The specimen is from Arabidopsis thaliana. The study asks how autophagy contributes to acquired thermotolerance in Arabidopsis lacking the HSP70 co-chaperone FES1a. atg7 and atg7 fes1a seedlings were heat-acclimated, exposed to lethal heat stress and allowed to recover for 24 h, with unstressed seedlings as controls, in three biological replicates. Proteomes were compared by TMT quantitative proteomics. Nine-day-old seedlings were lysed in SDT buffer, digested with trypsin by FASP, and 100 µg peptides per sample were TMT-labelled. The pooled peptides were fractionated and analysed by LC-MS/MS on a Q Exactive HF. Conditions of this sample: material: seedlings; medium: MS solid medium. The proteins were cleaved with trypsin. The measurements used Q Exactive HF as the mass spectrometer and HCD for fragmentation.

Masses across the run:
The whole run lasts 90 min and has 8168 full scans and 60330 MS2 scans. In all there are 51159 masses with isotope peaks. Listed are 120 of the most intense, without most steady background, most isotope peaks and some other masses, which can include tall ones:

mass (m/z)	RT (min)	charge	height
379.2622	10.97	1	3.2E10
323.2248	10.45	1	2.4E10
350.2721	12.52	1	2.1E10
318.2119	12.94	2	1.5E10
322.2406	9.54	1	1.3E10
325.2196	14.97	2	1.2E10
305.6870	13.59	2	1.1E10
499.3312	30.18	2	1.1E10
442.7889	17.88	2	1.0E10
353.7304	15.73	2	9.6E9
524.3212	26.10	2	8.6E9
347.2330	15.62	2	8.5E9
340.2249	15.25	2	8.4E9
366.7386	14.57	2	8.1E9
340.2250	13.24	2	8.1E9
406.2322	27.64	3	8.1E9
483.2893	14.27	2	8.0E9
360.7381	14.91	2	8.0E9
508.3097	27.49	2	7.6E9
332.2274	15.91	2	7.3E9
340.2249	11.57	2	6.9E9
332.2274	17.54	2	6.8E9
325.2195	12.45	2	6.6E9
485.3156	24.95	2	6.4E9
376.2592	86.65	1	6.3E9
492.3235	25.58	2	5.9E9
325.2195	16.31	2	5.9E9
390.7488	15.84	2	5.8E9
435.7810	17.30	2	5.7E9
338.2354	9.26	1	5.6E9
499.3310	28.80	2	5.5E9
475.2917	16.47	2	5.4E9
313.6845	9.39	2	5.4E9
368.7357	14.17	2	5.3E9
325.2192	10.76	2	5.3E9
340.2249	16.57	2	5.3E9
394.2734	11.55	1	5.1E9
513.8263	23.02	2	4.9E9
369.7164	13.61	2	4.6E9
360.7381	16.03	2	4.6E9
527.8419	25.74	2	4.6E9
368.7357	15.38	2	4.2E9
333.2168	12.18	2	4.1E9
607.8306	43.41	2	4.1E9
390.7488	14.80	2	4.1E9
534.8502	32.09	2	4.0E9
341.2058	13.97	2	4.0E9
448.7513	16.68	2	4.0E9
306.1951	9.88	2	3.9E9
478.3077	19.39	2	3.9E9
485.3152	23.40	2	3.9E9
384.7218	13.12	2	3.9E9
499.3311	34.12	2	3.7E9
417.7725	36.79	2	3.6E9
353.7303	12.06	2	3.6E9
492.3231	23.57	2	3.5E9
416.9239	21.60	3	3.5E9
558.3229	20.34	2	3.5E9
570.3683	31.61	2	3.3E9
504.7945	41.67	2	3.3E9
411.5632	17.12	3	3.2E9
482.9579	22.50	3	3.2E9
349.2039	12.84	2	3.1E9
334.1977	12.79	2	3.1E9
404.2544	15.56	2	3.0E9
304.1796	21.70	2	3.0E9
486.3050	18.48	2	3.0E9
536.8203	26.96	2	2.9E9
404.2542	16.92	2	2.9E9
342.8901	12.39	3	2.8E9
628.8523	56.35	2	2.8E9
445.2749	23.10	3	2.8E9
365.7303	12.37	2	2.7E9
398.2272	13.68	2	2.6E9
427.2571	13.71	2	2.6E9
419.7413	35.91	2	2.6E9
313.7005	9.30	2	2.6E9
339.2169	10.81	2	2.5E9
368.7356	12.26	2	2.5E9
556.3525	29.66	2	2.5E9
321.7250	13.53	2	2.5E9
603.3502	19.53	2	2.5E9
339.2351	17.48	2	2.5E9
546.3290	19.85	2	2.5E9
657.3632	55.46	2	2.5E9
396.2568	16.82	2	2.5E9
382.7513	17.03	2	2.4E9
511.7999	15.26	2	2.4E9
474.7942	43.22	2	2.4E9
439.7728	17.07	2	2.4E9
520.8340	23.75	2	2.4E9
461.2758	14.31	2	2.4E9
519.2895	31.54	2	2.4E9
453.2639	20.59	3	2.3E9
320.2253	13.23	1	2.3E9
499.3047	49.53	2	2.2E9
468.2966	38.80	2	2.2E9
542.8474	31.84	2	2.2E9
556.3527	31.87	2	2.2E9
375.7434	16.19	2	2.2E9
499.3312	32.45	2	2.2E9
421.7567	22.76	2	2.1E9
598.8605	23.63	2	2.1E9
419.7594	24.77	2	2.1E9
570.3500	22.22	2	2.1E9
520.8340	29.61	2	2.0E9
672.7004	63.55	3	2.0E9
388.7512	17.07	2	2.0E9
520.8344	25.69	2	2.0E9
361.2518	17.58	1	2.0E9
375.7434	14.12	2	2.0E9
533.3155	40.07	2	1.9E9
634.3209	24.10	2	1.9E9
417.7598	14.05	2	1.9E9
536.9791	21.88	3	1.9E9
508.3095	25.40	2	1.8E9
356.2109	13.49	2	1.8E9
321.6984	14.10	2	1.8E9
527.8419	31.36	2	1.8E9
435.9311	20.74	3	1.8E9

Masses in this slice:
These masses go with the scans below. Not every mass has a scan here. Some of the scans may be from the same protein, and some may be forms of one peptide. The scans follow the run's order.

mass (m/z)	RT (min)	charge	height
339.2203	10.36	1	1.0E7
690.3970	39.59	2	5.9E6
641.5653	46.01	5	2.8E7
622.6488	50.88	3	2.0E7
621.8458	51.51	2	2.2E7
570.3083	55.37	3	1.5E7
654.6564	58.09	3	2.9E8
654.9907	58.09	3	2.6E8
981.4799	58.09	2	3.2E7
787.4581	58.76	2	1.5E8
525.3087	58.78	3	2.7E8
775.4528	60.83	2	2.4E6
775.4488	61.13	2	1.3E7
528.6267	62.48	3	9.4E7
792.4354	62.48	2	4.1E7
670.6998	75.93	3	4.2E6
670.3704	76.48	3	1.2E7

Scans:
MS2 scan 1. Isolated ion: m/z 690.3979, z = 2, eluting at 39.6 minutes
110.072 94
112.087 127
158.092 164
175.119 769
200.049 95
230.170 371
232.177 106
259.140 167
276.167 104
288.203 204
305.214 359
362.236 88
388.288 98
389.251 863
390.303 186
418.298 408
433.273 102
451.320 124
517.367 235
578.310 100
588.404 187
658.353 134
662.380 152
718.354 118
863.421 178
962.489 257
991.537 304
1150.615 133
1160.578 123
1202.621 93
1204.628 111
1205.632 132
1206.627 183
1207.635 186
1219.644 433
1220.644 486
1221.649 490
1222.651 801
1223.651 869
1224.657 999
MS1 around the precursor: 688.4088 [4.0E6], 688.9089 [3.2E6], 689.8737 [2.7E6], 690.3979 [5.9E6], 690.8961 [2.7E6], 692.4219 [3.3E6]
Assigned peaks:
* 175.119 = y1+ +R
* 276.167 = y2+ +T
* 389.251 = y3+ +I
* 863.421 = y8+
* 962.489 = y9+ +V
* 418.298 = b1+ +[TMTpro]-L
* 517.367 = b2+ +V
* 588.404 = b3+ +A
* 991.537 = b7+
* 158.092 = y1-NH3+
* 259.140 = y2-NH3+
* 390.303 = a1+
* 112.087 = immonium R-NH3
* 305.214 = whole tag
Suggested sequence: [TMTpro]-LVASNSDITR, probability 99%
Protein: hypothetical protein (At3g62810, A0A384KE42)

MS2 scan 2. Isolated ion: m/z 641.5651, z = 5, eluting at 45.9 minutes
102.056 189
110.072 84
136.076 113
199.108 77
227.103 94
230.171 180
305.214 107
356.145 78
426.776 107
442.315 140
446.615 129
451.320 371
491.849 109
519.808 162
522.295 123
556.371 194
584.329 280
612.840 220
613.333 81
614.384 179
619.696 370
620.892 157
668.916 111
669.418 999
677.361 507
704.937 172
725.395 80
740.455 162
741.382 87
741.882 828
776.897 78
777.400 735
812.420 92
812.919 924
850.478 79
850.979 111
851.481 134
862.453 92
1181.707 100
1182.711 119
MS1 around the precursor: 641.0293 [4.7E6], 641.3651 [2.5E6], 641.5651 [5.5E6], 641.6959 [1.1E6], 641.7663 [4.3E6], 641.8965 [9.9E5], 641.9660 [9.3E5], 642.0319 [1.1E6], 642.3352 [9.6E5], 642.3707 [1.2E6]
Assigned peaks:
* 451.320 = y1+ +K[TMTpro]
* 442.315 = y2++ +K[TMTpro]
* 491.849 = y3++ +V
* 556.371 = y4++ +E
* 620.892 = y5++ +E
* 669.418 = y6++ +P
* 446.615 = y6+++
* 704.937 = y7++ +A
* 740.455 = y8++ +A
* 426.776 = b2++ +[TMTpro]-K[TMTpro]D
* 519.808 = b4++ +GE
* 584.329 = b5++ +E
* 612.840 = b6++ +G
* 677.361 = b7++ +E
* 741.882 = b8++ +E
* 777.400 = b9++ +A
* 812.919 = b10++ +A
* 862.453 = b11++ +V
* 199.108 = internal PE-CO
* 227.103 = internal PE
* 356.145 = internal PEE
* 102.056 = immonium E
* 305.214 = whole tag
Suggested sequence: [TMTpro]-K[TMTpro]DGEEGEEAAVAAPEEVK[TMTpro]K[TMTpro] isolated at M+1, probability 99%
Protein: Small ribosomal subunit protein eS8z (RPS8A, Q93VG5)

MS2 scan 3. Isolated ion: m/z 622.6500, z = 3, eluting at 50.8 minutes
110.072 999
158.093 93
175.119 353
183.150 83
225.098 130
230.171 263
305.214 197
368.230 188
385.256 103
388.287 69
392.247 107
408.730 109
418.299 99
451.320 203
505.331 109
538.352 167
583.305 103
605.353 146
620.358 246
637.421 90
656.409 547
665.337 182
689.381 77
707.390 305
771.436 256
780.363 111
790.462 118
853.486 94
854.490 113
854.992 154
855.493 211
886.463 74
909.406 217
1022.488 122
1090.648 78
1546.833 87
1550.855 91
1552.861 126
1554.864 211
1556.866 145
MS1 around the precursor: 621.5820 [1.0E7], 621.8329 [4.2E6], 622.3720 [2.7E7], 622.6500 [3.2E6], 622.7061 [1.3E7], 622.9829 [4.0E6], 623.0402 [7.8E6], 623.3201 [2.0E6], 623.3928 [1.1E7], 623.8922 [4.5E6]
Assigned peaks:
* 175.119 = y1+ +R
* 665.337 = y6+
* 780.363 = y7+ +D
* 909.406 = y8+ +E
* 1022.488 = y9+ +I
* 392.247 = b1+ +[TMTpro]-S
* 505.331 = b2+ +L
* 620.358 = b3+ +D
* 707.390 = b4+ +S
* 158.093 = y1-NH3+
* 689.381 = b4-H2O+
* 225.098 = internal SH
* 110.072 = immonium H
* 305.214 = whole tag
Suggested sequence: [TMTpro]-SLDSHIEDQFASGR, probability 99%
Protein: Small ribosomal subunit protein eS8z (RPS8A, Q93VG5)

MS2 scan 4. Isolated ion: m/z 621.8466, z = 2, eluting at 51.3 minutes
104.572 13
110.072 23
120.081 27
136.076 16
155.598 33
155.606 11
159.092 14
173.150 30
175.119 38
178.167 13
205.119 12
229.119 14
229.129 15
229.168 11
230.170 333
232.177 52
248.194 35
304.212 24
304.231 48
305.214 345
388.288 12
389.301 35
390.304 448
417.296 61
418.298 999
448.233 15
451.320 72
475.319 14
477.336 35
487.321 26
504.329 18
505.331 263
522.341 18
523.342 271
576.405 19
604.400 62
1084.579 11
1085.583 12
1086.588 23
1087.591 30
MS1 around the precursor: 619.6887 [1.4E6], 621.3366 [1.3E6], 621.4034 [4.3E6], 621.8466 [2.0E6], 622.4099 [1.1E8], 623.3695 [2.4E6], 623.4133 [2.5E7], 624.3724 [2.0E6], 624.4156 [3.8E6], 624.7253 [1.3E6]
Assigned peaks:
* 175.119 = y1+ +R
* 448.233 = y4+ +AMA
* 229.129 = y2-NH3+
* 136.076 = immonium Y
* 305.214 = whole tag
Suggested sequence: [TMTpro]-VYVEAMAR, probability 90%
Protein: Aha1 domain-containing protein (MEC18.18, Q9LHL7)

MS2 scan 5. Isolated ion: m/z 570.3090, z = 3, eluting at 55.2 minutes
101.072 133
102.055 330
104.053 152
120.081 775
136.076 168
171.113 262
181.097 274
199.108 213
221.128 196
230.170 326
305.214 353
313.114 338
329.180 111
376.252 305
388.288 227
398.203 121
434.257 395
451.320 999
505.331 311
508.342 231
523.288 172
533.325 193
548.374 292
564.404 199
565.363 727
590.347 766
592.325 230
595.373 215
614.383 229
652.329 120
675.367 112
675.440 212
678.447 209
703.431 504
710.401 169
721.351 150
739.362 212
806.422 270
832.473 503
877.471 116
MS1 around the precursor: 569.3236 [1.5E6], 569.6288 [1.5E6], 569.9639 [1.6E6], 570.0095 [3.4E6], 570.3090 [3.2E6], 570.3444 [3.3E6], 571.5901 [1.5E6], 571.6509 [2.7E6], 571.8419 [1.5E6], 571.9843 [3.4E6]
Assigned peaks:
* 451.320 = y1+ +K[TMTpro]
* 508.342 = y2+ +G
* 595.373 = y3+ +S
* 710.401 = y4+ +D
* 376.252 = b1+ +[TMTpro]-A
* 523.288 = b2+ +M[Oxidation]
* 652.329 = b3+ +E
* 739.362 = b4+ +S
* 675.367 = b4-CH4SO+
* 721.351 = b4-H2O+
* 102.055 = immonium E
* 104.053 = immonium M
* 120.081 = immonium F
* 305.214 = whole tag
Suggested sequence: [TMTpro]-AM[Oxidation]ESLFDSGK[TMTpro], probability 99%
Protein: Aldo-keto reductase family 4 member C10 (AKR4C10, Q84TF0)
Probable co-eluting peptide: [TMTpro]-EVGLEPTINK[TMTpro] [z=3] - b2+ 533.325, y2+ 565.363, b3+ 590.347, y3+ 678.447, b4+ 703.431, b5+ 832.473

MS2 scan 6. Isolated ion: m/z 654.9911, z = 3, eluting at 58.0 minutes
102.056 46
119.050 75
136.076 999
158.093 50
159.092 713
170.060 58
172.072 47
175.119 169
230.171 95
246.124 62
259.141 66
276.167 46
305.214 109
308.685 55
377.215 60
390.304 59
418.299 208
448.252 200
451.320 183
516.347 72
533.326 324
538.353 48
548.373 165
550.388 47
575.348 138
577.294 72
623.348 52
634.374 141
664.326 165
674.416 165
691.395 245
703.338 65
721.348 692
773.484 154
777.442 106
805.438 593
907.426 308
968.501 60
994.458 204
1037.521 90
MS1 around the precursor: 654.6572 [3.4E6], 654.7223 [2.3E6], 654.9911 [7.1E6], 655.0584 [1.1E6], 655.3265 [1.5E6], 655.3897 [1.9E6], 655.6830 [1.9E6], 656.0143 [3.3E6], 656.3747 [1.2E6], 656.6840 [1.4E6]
Assigned peaks:
* 175.119 = y1+ +R
* 276.167 = y2+ +T
* 377.215 = y3+ +T
* 448.252 = y4+ +A
* 577.294 = y5+ +E
* 664.326 = y6+ +S
* 721.348 = y7+ +G
* 907.426 = y8+ +W
* 994.458 = y9+ +S
* 418.299 = b1+ +[TMTpro]-L
* 533.326 = b2+ +D
* 634.374 = b3+ +T
* 691.395 = b4+ +G
* 805.438 = b5+ +N
* 968.501 = b6+ +Y
* 158.093 = y1-NH3+
* 259.141 = y2-NH3+
* 703.338 = y7-H2O+
* 1037.521 = b7-H2O+
* 390.304 = a1+
* 777.442 = a5+
* 172.072 = internal GN
* 102.056 = immonium E
* 136.076 = immonium Y
* 159.092 = immonium W
* 305.214 = whole tag
Suggested sequence: [TMTpro]-LDTGNYSWGSEATTR isolated at M+1, probability 99%
Protein: Small ribosomal subunit protein eS8z (RPS8A, Q93VG5)

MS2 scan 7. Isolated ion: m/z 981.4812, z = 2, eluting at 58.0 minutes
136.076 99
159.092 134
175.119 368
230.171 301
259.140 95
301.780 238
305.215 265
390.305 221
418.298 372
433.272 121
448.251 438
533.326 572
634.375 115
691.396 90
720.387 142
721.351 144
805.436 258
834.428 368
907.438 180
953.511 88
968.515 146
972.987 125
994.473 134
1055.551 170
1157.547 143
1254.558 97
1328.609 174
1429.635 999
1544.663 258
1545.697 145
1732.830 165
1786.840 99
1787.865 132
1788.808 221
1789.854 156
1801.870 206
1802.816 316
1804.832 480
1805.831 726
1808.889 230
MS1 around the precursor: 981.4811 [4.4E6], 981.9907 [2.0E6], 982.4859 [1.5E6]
Assigned peaks:
* 175.119 = y1+ +R
* 448.251 = y4+ +ATT
* 721.351 = y7+ +GSE
* 907.438 = y8+ +W
* 994.473 = y9+ +S
* 1328.609 = y12+ +GNY
* 1429.635 = y13+ +T
* 1544.663 = y14+ +D
* 418.298 = b1+ +[TMTpro]-L
* 533.326 = b2+ +D
* 634.375 = b3+ +T
* 691.396 = b4+ +G
* 805.436 = b5+ +N
* 968.515 = b6+ +Y
* 1055.551 = b7+ +S
* 1787.865 = b14+
* 259.140 = y2-NH3+
* 1254.558 = y11-NH3+
* 390.305 = a1+
* 136.076 = immonium Y
* 159.092 = immonium W
* 305.215 = whole tag
Suggested sequence: [TMTpro]-LDTGNYSWGSEATTR, probability 99%
Protein: Small ribosomal subunit protein eS8z (RPS8A, Q93VG5)

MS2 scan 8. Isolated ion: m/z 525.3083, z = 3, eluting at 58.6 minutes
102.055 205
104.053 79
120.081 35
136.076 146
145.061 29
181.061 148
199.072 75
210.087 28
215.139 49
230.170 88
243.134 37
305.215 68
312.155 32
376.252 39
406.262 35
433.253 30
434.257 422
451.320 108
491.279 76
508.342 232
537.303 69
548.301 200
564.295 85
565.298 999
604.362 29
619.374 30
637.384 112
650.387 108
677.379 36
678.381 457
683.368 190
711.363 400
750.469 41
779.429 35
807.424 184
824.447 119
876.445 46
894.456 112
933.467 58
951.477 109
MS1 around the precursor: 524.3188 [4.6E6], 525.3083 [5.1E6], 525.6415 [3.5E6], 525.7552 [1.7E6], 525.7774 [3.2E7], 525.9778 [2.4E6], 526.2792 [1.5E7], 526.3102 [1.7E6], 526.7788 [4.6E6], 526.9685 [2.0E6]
Assigned peaks:
* 451.320 = y1+ +K[TMTpro]
* 508.342 = y2+ +G
* 637.384 = y3+ +E
* 750.469 = y4+ +L
* 376.252 = b1+ +[TMTpro]-A
* 491.279 = b2+ +D
* 548.301 = b3+ +G
* 711.363 = b4+ +Y
* 824.447 = b5+ +I
* 619.374 = y3-H2O+
* 683.368 = a4+
* 102.055 = immonium E
* 136.076 = immonium Y
* 305.215 = whole tag
Suggested sequence: [TMTpro]-ADGYILEGK[TMTpro], probability 99%
Protein: Small ribosomal subunit protein eS8z (RPS8A, Q93VG5) (or a close relative)

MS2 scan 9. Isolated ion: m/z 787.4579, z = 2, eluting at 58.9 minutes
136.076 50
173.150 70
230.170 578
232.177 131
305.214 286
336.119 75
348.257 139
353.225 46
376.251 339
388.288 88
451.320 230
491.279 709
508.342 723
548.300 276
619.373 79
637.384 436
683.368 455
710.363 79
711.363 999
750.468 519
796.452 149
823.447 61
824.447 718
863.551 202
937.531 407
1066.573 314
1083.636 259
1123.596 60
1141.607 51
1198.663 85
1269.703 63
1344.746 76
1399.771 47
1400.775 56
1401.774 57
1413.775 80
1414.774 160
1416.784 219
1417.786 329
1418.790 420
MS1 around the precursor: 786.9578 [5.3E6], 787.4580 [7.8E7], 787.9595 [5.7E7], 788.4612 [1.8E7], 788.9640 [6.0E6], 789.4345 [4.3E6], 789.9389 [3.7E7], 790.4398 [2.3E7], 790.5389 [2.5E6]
Same neutral mass as scan 8, at another charge and at about the same time. Shared peaks include that scan's b2+, b3+, b4+, b5+, y1+, y2+, y3+ and y4+.
Assigned peaks:
* 451.320 = y1+ +K[TMTpro]
* 508.342 = y2+ +G
* 637.384 = y3+ +E
* 750.468 = y4+ +L
* 863.551 = y5+ +I
* 1083.636 = y7+ +GY
* 1198.663 = y8+ +D
* 376.251 = b1+ +[TMTpro]-A
* 491.279 = b2+ +D
* 548.300 = b3+ +G
* 711.363 = b4+ +Y
* 824.447 = b5+ +I
* 937.531 = b6+ +L
* 1066.573 = b7+ +E
* 1123.596 = b8+ +G
* 619.373 = y3-H2O+
* 348.257 = a1+
* 683.368 = a4+
* 796.452 = a5+
* 336.119 = internal DGY
* 136.076 = immonium Y
* 305.214 = whole tag
Suggested sequence: [TMTpro]-ADGYILEGK[TMTpro], probability 99%
Protein: Small ribosomal subunit protein eS8z (RPS8A, Q93VG5) (or a close relative)

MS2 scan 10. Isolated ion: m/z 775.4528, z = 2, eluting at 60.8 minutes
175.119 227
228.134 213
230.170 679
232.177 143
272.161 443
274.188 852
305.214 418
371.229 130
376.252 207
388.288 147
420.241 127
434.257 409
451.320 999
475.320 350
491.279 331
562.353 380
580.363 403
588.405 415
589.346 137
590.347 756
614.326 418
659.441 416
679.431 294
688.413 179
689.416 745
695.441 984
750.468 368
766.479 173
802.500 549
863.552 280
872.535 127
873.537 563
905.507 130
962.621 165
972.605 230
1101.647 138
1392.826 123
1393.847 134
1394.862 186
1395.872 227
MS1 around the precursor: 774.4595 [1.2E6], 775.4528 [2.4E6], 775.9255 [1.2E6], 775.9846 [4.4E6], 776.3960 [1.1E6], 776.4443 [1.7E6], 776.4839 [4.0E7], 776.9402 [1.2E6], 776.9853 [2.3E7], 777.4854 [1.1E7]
Assigned peaks:
* 451.320 = y1+ +K[TMTpro]
* 695.441 = y3+ +PF
* 766.479 = y4+ +A
* 272.161 = b3+ +SAI
* 371.229 = b4+ +V
* 305.214 = whole tag
Suggested sequence: SAIVQVDAAPFK[TMTpro], probability 75% or other, probability 25%
Protein: Small ribosomal subunit protein eS8z (RPS8A, Q93VG5) (or a close relative), if the peptide is right

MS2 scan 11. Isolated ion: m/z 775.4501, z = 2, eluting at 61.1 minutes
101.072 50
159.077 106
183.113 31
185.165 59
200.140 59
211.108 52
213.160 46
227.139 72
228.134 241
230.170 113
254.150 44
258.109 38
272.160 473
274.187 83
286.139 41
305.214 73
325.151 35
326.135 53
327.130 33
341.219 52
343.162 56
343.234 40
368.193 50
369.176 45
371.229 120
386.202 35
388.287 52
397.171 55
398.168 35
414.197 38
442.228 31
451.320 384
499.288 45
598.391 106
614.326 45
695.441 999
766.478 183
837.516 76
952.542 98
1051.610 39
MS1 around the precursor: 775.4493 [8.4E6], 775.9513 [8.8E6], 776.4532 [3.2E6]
Assigned peaks:
* 451.320 = y1+ +K[TMTpro]
* 598.391 = y2+ +F
* 695.441 = y3+ +P
* 766.478 = y4+ +A
* 837.516 = y5+ +A
* 952.542 = y6+ +D
* 1051.610 = y7+ +V
* 159.077 = b2+ +SA
* 272.160 = b3+ +I
* 371.229 = b4+ +V
* 499.288 = b5+ +Q
* 254.150 = b3-H2O+
* 343.234 = a4+
* 185.165 = internal IV-CO
* 200.140 = internal VQ-CO
* 213.160 = internal IV
* 228.134 = internal VQ
* 258.109 = internal DAA
* 286.139 = internal VDA
* 341.219 = internal IVQ
* 343.162 = internal QVD
* 414.197 = internal QVDA
* 442.228 = internal VQVD
* 101.072 = immonium Q
* 305.214 = whole tag
Suggested sequence: SAIVQVDAAPFK[TMTpro], probability 99%
Protein: Small ribosomal subunit protein eS8z (RPS8A, Q93VG5) (or a close relative)

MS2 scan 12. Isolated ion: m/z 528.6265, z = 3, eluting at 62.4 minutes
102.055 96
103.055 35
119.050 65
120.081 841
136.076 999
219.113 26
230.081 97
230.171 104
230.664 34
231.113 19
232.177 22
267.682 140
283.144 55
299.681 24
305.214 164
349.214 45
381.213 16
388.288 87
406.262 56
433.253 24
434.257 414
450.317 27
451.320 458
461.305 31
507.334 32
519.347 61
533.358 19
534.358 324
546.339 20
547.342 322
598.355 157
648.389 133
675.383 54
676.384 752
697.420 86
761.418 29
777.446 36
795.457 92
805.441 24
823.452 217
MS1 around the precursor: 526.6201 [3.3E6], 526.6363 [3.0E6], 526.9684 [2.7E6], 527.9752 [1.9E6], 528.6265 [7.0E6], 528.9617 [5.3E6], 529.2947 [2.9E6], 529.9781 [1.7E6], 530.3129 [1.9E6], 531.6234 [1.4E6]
Assigned peaks:
* 451.320 = y1+ +K[TMTpro]
* 598.355 = y2+ +M[Oxidation]
* 299.681 = y2++
* 761.418 = y3+ +Y
* 381.213 = y3++
* 434.257 = b1+ +[TMTpro]-E
* 547.342 = b2+ +L
* 676.384 = b3+ +E
* 823.452 = b4+ +F
* 534.358 = y2-CH4SO+
* 267.682 = y2-CH4SO++
* 697.420 = y3-CH4SO+
* 349.214 = y3-CH4SO++
* 805.441 = b4-H2O+
* 406.262 = a1+
* 519.347 = a2+
* 648.389 = a3+
* 795.457 = a4+
* 102.055 = immonium E
* 120.081 = immonium F
* 136.076 = immonium Y
* 305.214 = whole tag
Suggested sequence: [TMTpro]-ELEFYM[Oxidation]K[TMTpro], probability 99%
Protein: Small ribosomal subunit protein eS8z (RPS8A, Q93VG5) (or a close relative)

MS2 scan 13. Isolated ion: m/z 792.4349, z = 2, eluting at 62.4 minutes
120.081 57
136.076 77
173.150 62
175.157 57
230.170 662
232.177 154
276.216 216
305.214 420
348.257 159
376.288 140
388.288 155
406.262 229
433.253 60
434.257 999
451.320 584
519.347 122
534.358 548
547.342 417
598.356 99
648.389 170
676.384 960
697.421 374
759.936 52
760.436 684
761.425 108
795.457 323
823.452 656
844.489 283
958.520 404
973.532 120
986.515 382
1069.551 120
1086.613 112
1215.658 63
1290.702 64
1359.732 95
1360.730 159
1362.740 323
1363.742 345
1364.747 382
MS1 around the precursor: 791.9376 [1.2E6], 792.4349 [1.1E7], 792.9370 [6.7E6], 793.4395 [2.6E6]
The same neutral mass as scan 12, at another charge and at about the same time. Shared peaks include scan 12's b1+, b2+, b3+, b4+, y1+, y2+ and y3+.
Assigned peaks:
* 451.320 = y1+ +K[TMTpro]
* 598.356 = y2+ +M[Oxidation]
* 761.425 = y3+ +Y
* 434.257 = b1+ +[TMTpro]-E
* 547.342 = b2+ +L
* 676.384 = b3+ +E
* 823.452 = b4+ +F
* 986.515 = b5+ +Y
* 534.358 = y2-CH4SO+
* 697.421 = y3-CH4SO+
* 844.489 = y4-CH4SO+
* 973.532 = y5-CH4SO+
* 1086.613 = y6-CH4SO+
* 1069.551 = b6-CH4SO+
* 406.262 = a1+
* 519.347 = a2+
* 648.389 = a3+
* 795.457 = a4+
* 958.520 = a5+
* 760.436 = prec-CH4SO++
* 120.081 = immonium F
* 136.076 = immonium Y
* 305.214 = whole tag
Suggested sequence: [TMTpro]-ELEFYM[Oxidation]K[TMTpro], probability 99%
Protein: Small ribosomal subunit protein eS8z (RPS8A, Q93VG5) (or a close relative)

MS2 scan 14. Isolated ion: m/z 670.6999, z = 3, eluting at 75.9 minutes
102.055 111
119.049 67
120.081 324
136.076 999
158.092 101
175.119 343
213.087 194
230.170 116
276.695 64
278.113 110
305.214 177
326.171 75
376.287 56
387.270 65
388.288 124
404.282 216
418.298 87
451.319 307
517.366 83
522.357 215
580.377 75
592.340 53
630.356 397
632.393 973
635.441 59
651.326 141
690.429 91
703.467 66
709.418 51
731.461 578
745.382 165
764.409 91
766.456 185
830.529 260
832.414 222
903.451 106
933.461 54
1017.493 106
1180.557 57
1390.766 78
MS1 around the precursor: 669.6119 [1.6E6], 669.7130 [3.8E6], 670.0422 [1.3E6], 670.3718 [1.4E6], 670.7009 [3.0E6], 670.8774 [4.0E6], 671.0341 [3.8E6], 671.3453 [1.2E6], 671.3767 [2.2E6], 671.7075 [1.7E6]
Assigned peaks:
* 175.119 = y1+ +R
* 387.270 = y3+ +LV
* 630.356 = y5+ +NE
* 745.382 = y6+ +N[Deamidated]
* 832.414 = y7+ +S
* 903.451 = y8+ +A
* 1017.493 = y9+ +N
* 1180.557 = y10+ +Y
* 404.282 = b1+ +[TMTpro]-V
* 517.366 = b2+ +L
* 632.393 = b3+ +D
* 731.461 = b4+ +V
* 830.529 = b5+ +V
* 158.092 = y1-NH3+
* 376.287 = a1+
* 703.467 = a4+
* 278.113 = internal YN
* 102.055 = immonium E
* 136.076 = immonium Y
* 305.214 = whole tag
Suggested sequence: [TMTpro]-VLDVVYNASN[Deamidated]NELVR, probability 98%
Protein: Small ribosomal subunit protein eS8z (RPS8A, Q93VG5)

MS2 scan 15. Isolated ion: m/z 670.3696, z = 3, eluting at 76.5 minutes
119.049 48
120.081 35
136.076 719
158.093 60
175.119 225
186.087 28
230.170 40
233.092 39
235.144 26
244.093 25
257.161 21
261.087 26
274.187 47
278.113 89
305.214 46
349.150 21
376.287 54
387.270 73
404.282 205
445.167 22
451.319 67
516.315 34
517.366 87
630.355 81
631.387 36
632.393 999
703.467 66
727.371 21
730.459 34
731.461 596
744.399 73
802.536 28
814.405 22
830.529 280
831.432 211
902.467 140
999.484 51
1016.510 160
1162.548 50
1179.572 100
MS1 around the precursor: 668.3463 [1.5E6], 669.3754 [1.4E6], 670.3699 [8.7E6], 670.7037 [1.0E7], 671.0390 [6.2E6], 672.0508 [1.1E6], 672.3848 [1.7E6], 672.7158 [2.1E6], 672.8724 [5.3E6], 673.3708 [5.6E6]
Against scan 14, the neutral mass is about 0.99 Da lighter. Recurring here: scan 14's b1+, b2+, b3+, b4+, b5+, y1+, y3+ and y5+. Moved by the same mass: that scan's y6+ to 744.399, y7+ to 831.432, y8+ to 902.467, y9+ to 1016.510, y10+ to 1179.572.
Assigned peaks:
* 175.119 = y1+ +R
* 274.187 = y2+ +V
* 387.270 = y3+ +L
* 516.315 = y4+ +E
* 630.355 = y5+ +N
* 744.399 = y6+ +N
* 831.432 = y7+ +S
* 902.467 = y8+ +A
* 1016.510 = y9+ +N
* 1179.572 = y10+ +Y
* 404.282 = b1+ +[TMTpro]-V
* 517.366 = b2+ +L
* 632.393 = b3+ +D
* 731.461 = b4+ +V
* 830.529 = b5+ +V
* 158.093 = y1-NH3+
* 257.161 = y2-NH3+
* 727.371 = y6-NH3+
* 814.405 = y7-NH3+
* 999.484 = y9-NH3+
* 1162.548 = y10-NH3+
* 376.287 = a1+
* 703.467 = a4+
* 802.536 = a5+
* 186.087 = internal NA
* 244.093 = internal NE
* 278.113 = internal YN
* 349.150 = internal YNA
* 445.167 = internal SNNE
* 136.076 = immonium Y
* 305.214 = whole tag
Suggested sequence: [TMTpro]-VLDVVYNASNNELVR, probability 99%
Protein: Small ribosomal subunit protein eS8z (RPS8A, Q93VG5)

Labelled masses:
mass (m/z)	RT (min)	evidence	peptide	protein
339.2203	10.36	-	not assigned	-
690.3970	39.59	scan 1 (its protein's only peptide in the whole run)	[TMTpro]-LVASNSDITR	hypothetical protein (A0A384KE42) (rests on one peptide)
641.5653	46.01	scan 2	[TMTpro]-K[TMTpro]DGEEGEEAAVAAPEEVK[TMTpro]K[TMTpro] isolated at M+1	RPS8A
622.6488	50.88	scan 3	[TMTpro]-SLDSHIEDQFASGR	RPS8A
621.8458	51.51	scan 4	[TMTpro]-VYVEAMAR	MEC18.18
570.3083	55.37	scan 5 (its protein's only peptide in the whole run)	[TMTpro]-AM[Oxidation]ESLFDSGK[TMTpro]	AKR4C10 (rests on one peptide)
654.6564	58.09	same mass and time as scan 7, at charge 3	[TMTpro]-LDTGNYSWGSEATTR	RPS8A
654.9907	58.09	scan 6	[TMTpro]-LDTGNYSWGSEATTR isolated at M+1	RPS8A
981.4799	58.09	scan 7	[TMTpro]-LDTGNYSWGSEATTR	RPS8A
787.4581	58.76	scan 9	[TMTpro]-ADGYILEGK[TMTpro]	RPS8A (or a close relative)
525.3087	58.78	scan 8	[TMTpro]-ADGYILEGK[TMTpro]	RPS8A (or a close relative)
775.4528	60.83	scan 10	SAIVQVDAAPFK[TMTpro] (uncertain)	RPS8A (or a close relative), if the peptide is right
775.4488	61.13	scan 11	SAIVQVDAAPFK[TMTpro]	RPS8A (or a close relative)
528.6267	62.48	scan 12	[TMTpro]-ELEFYM[Oxidation]K[TMTpro]	RPS8A (or a close relative)
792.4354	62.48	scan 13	[TMTpro]-ELEFYM[Oxidation]K[TMTpro]	RPS8A (or a close relative)
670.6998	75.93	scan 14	[TMTpro]-VLDVVYNASN[Deamidated]NELVR	RPS8A
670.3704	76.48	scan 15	[TMTpro]-VLDVVYNASNNELVR	RPS8A

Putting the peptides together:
- Scans 2, 3, 6, 7, 8, 9, 11, 12, 13, 14 and 15: 7 peptides of Small ribosomal subunit protein eS8z (RPS8A, Q93VG5). These scans cover residues 61-75, 79-93, 100-111, 134-152, 168-181 and 196-211 of its 222 residues. 3 of the peptides could also come from a close relative. Scan 10 may belong here too.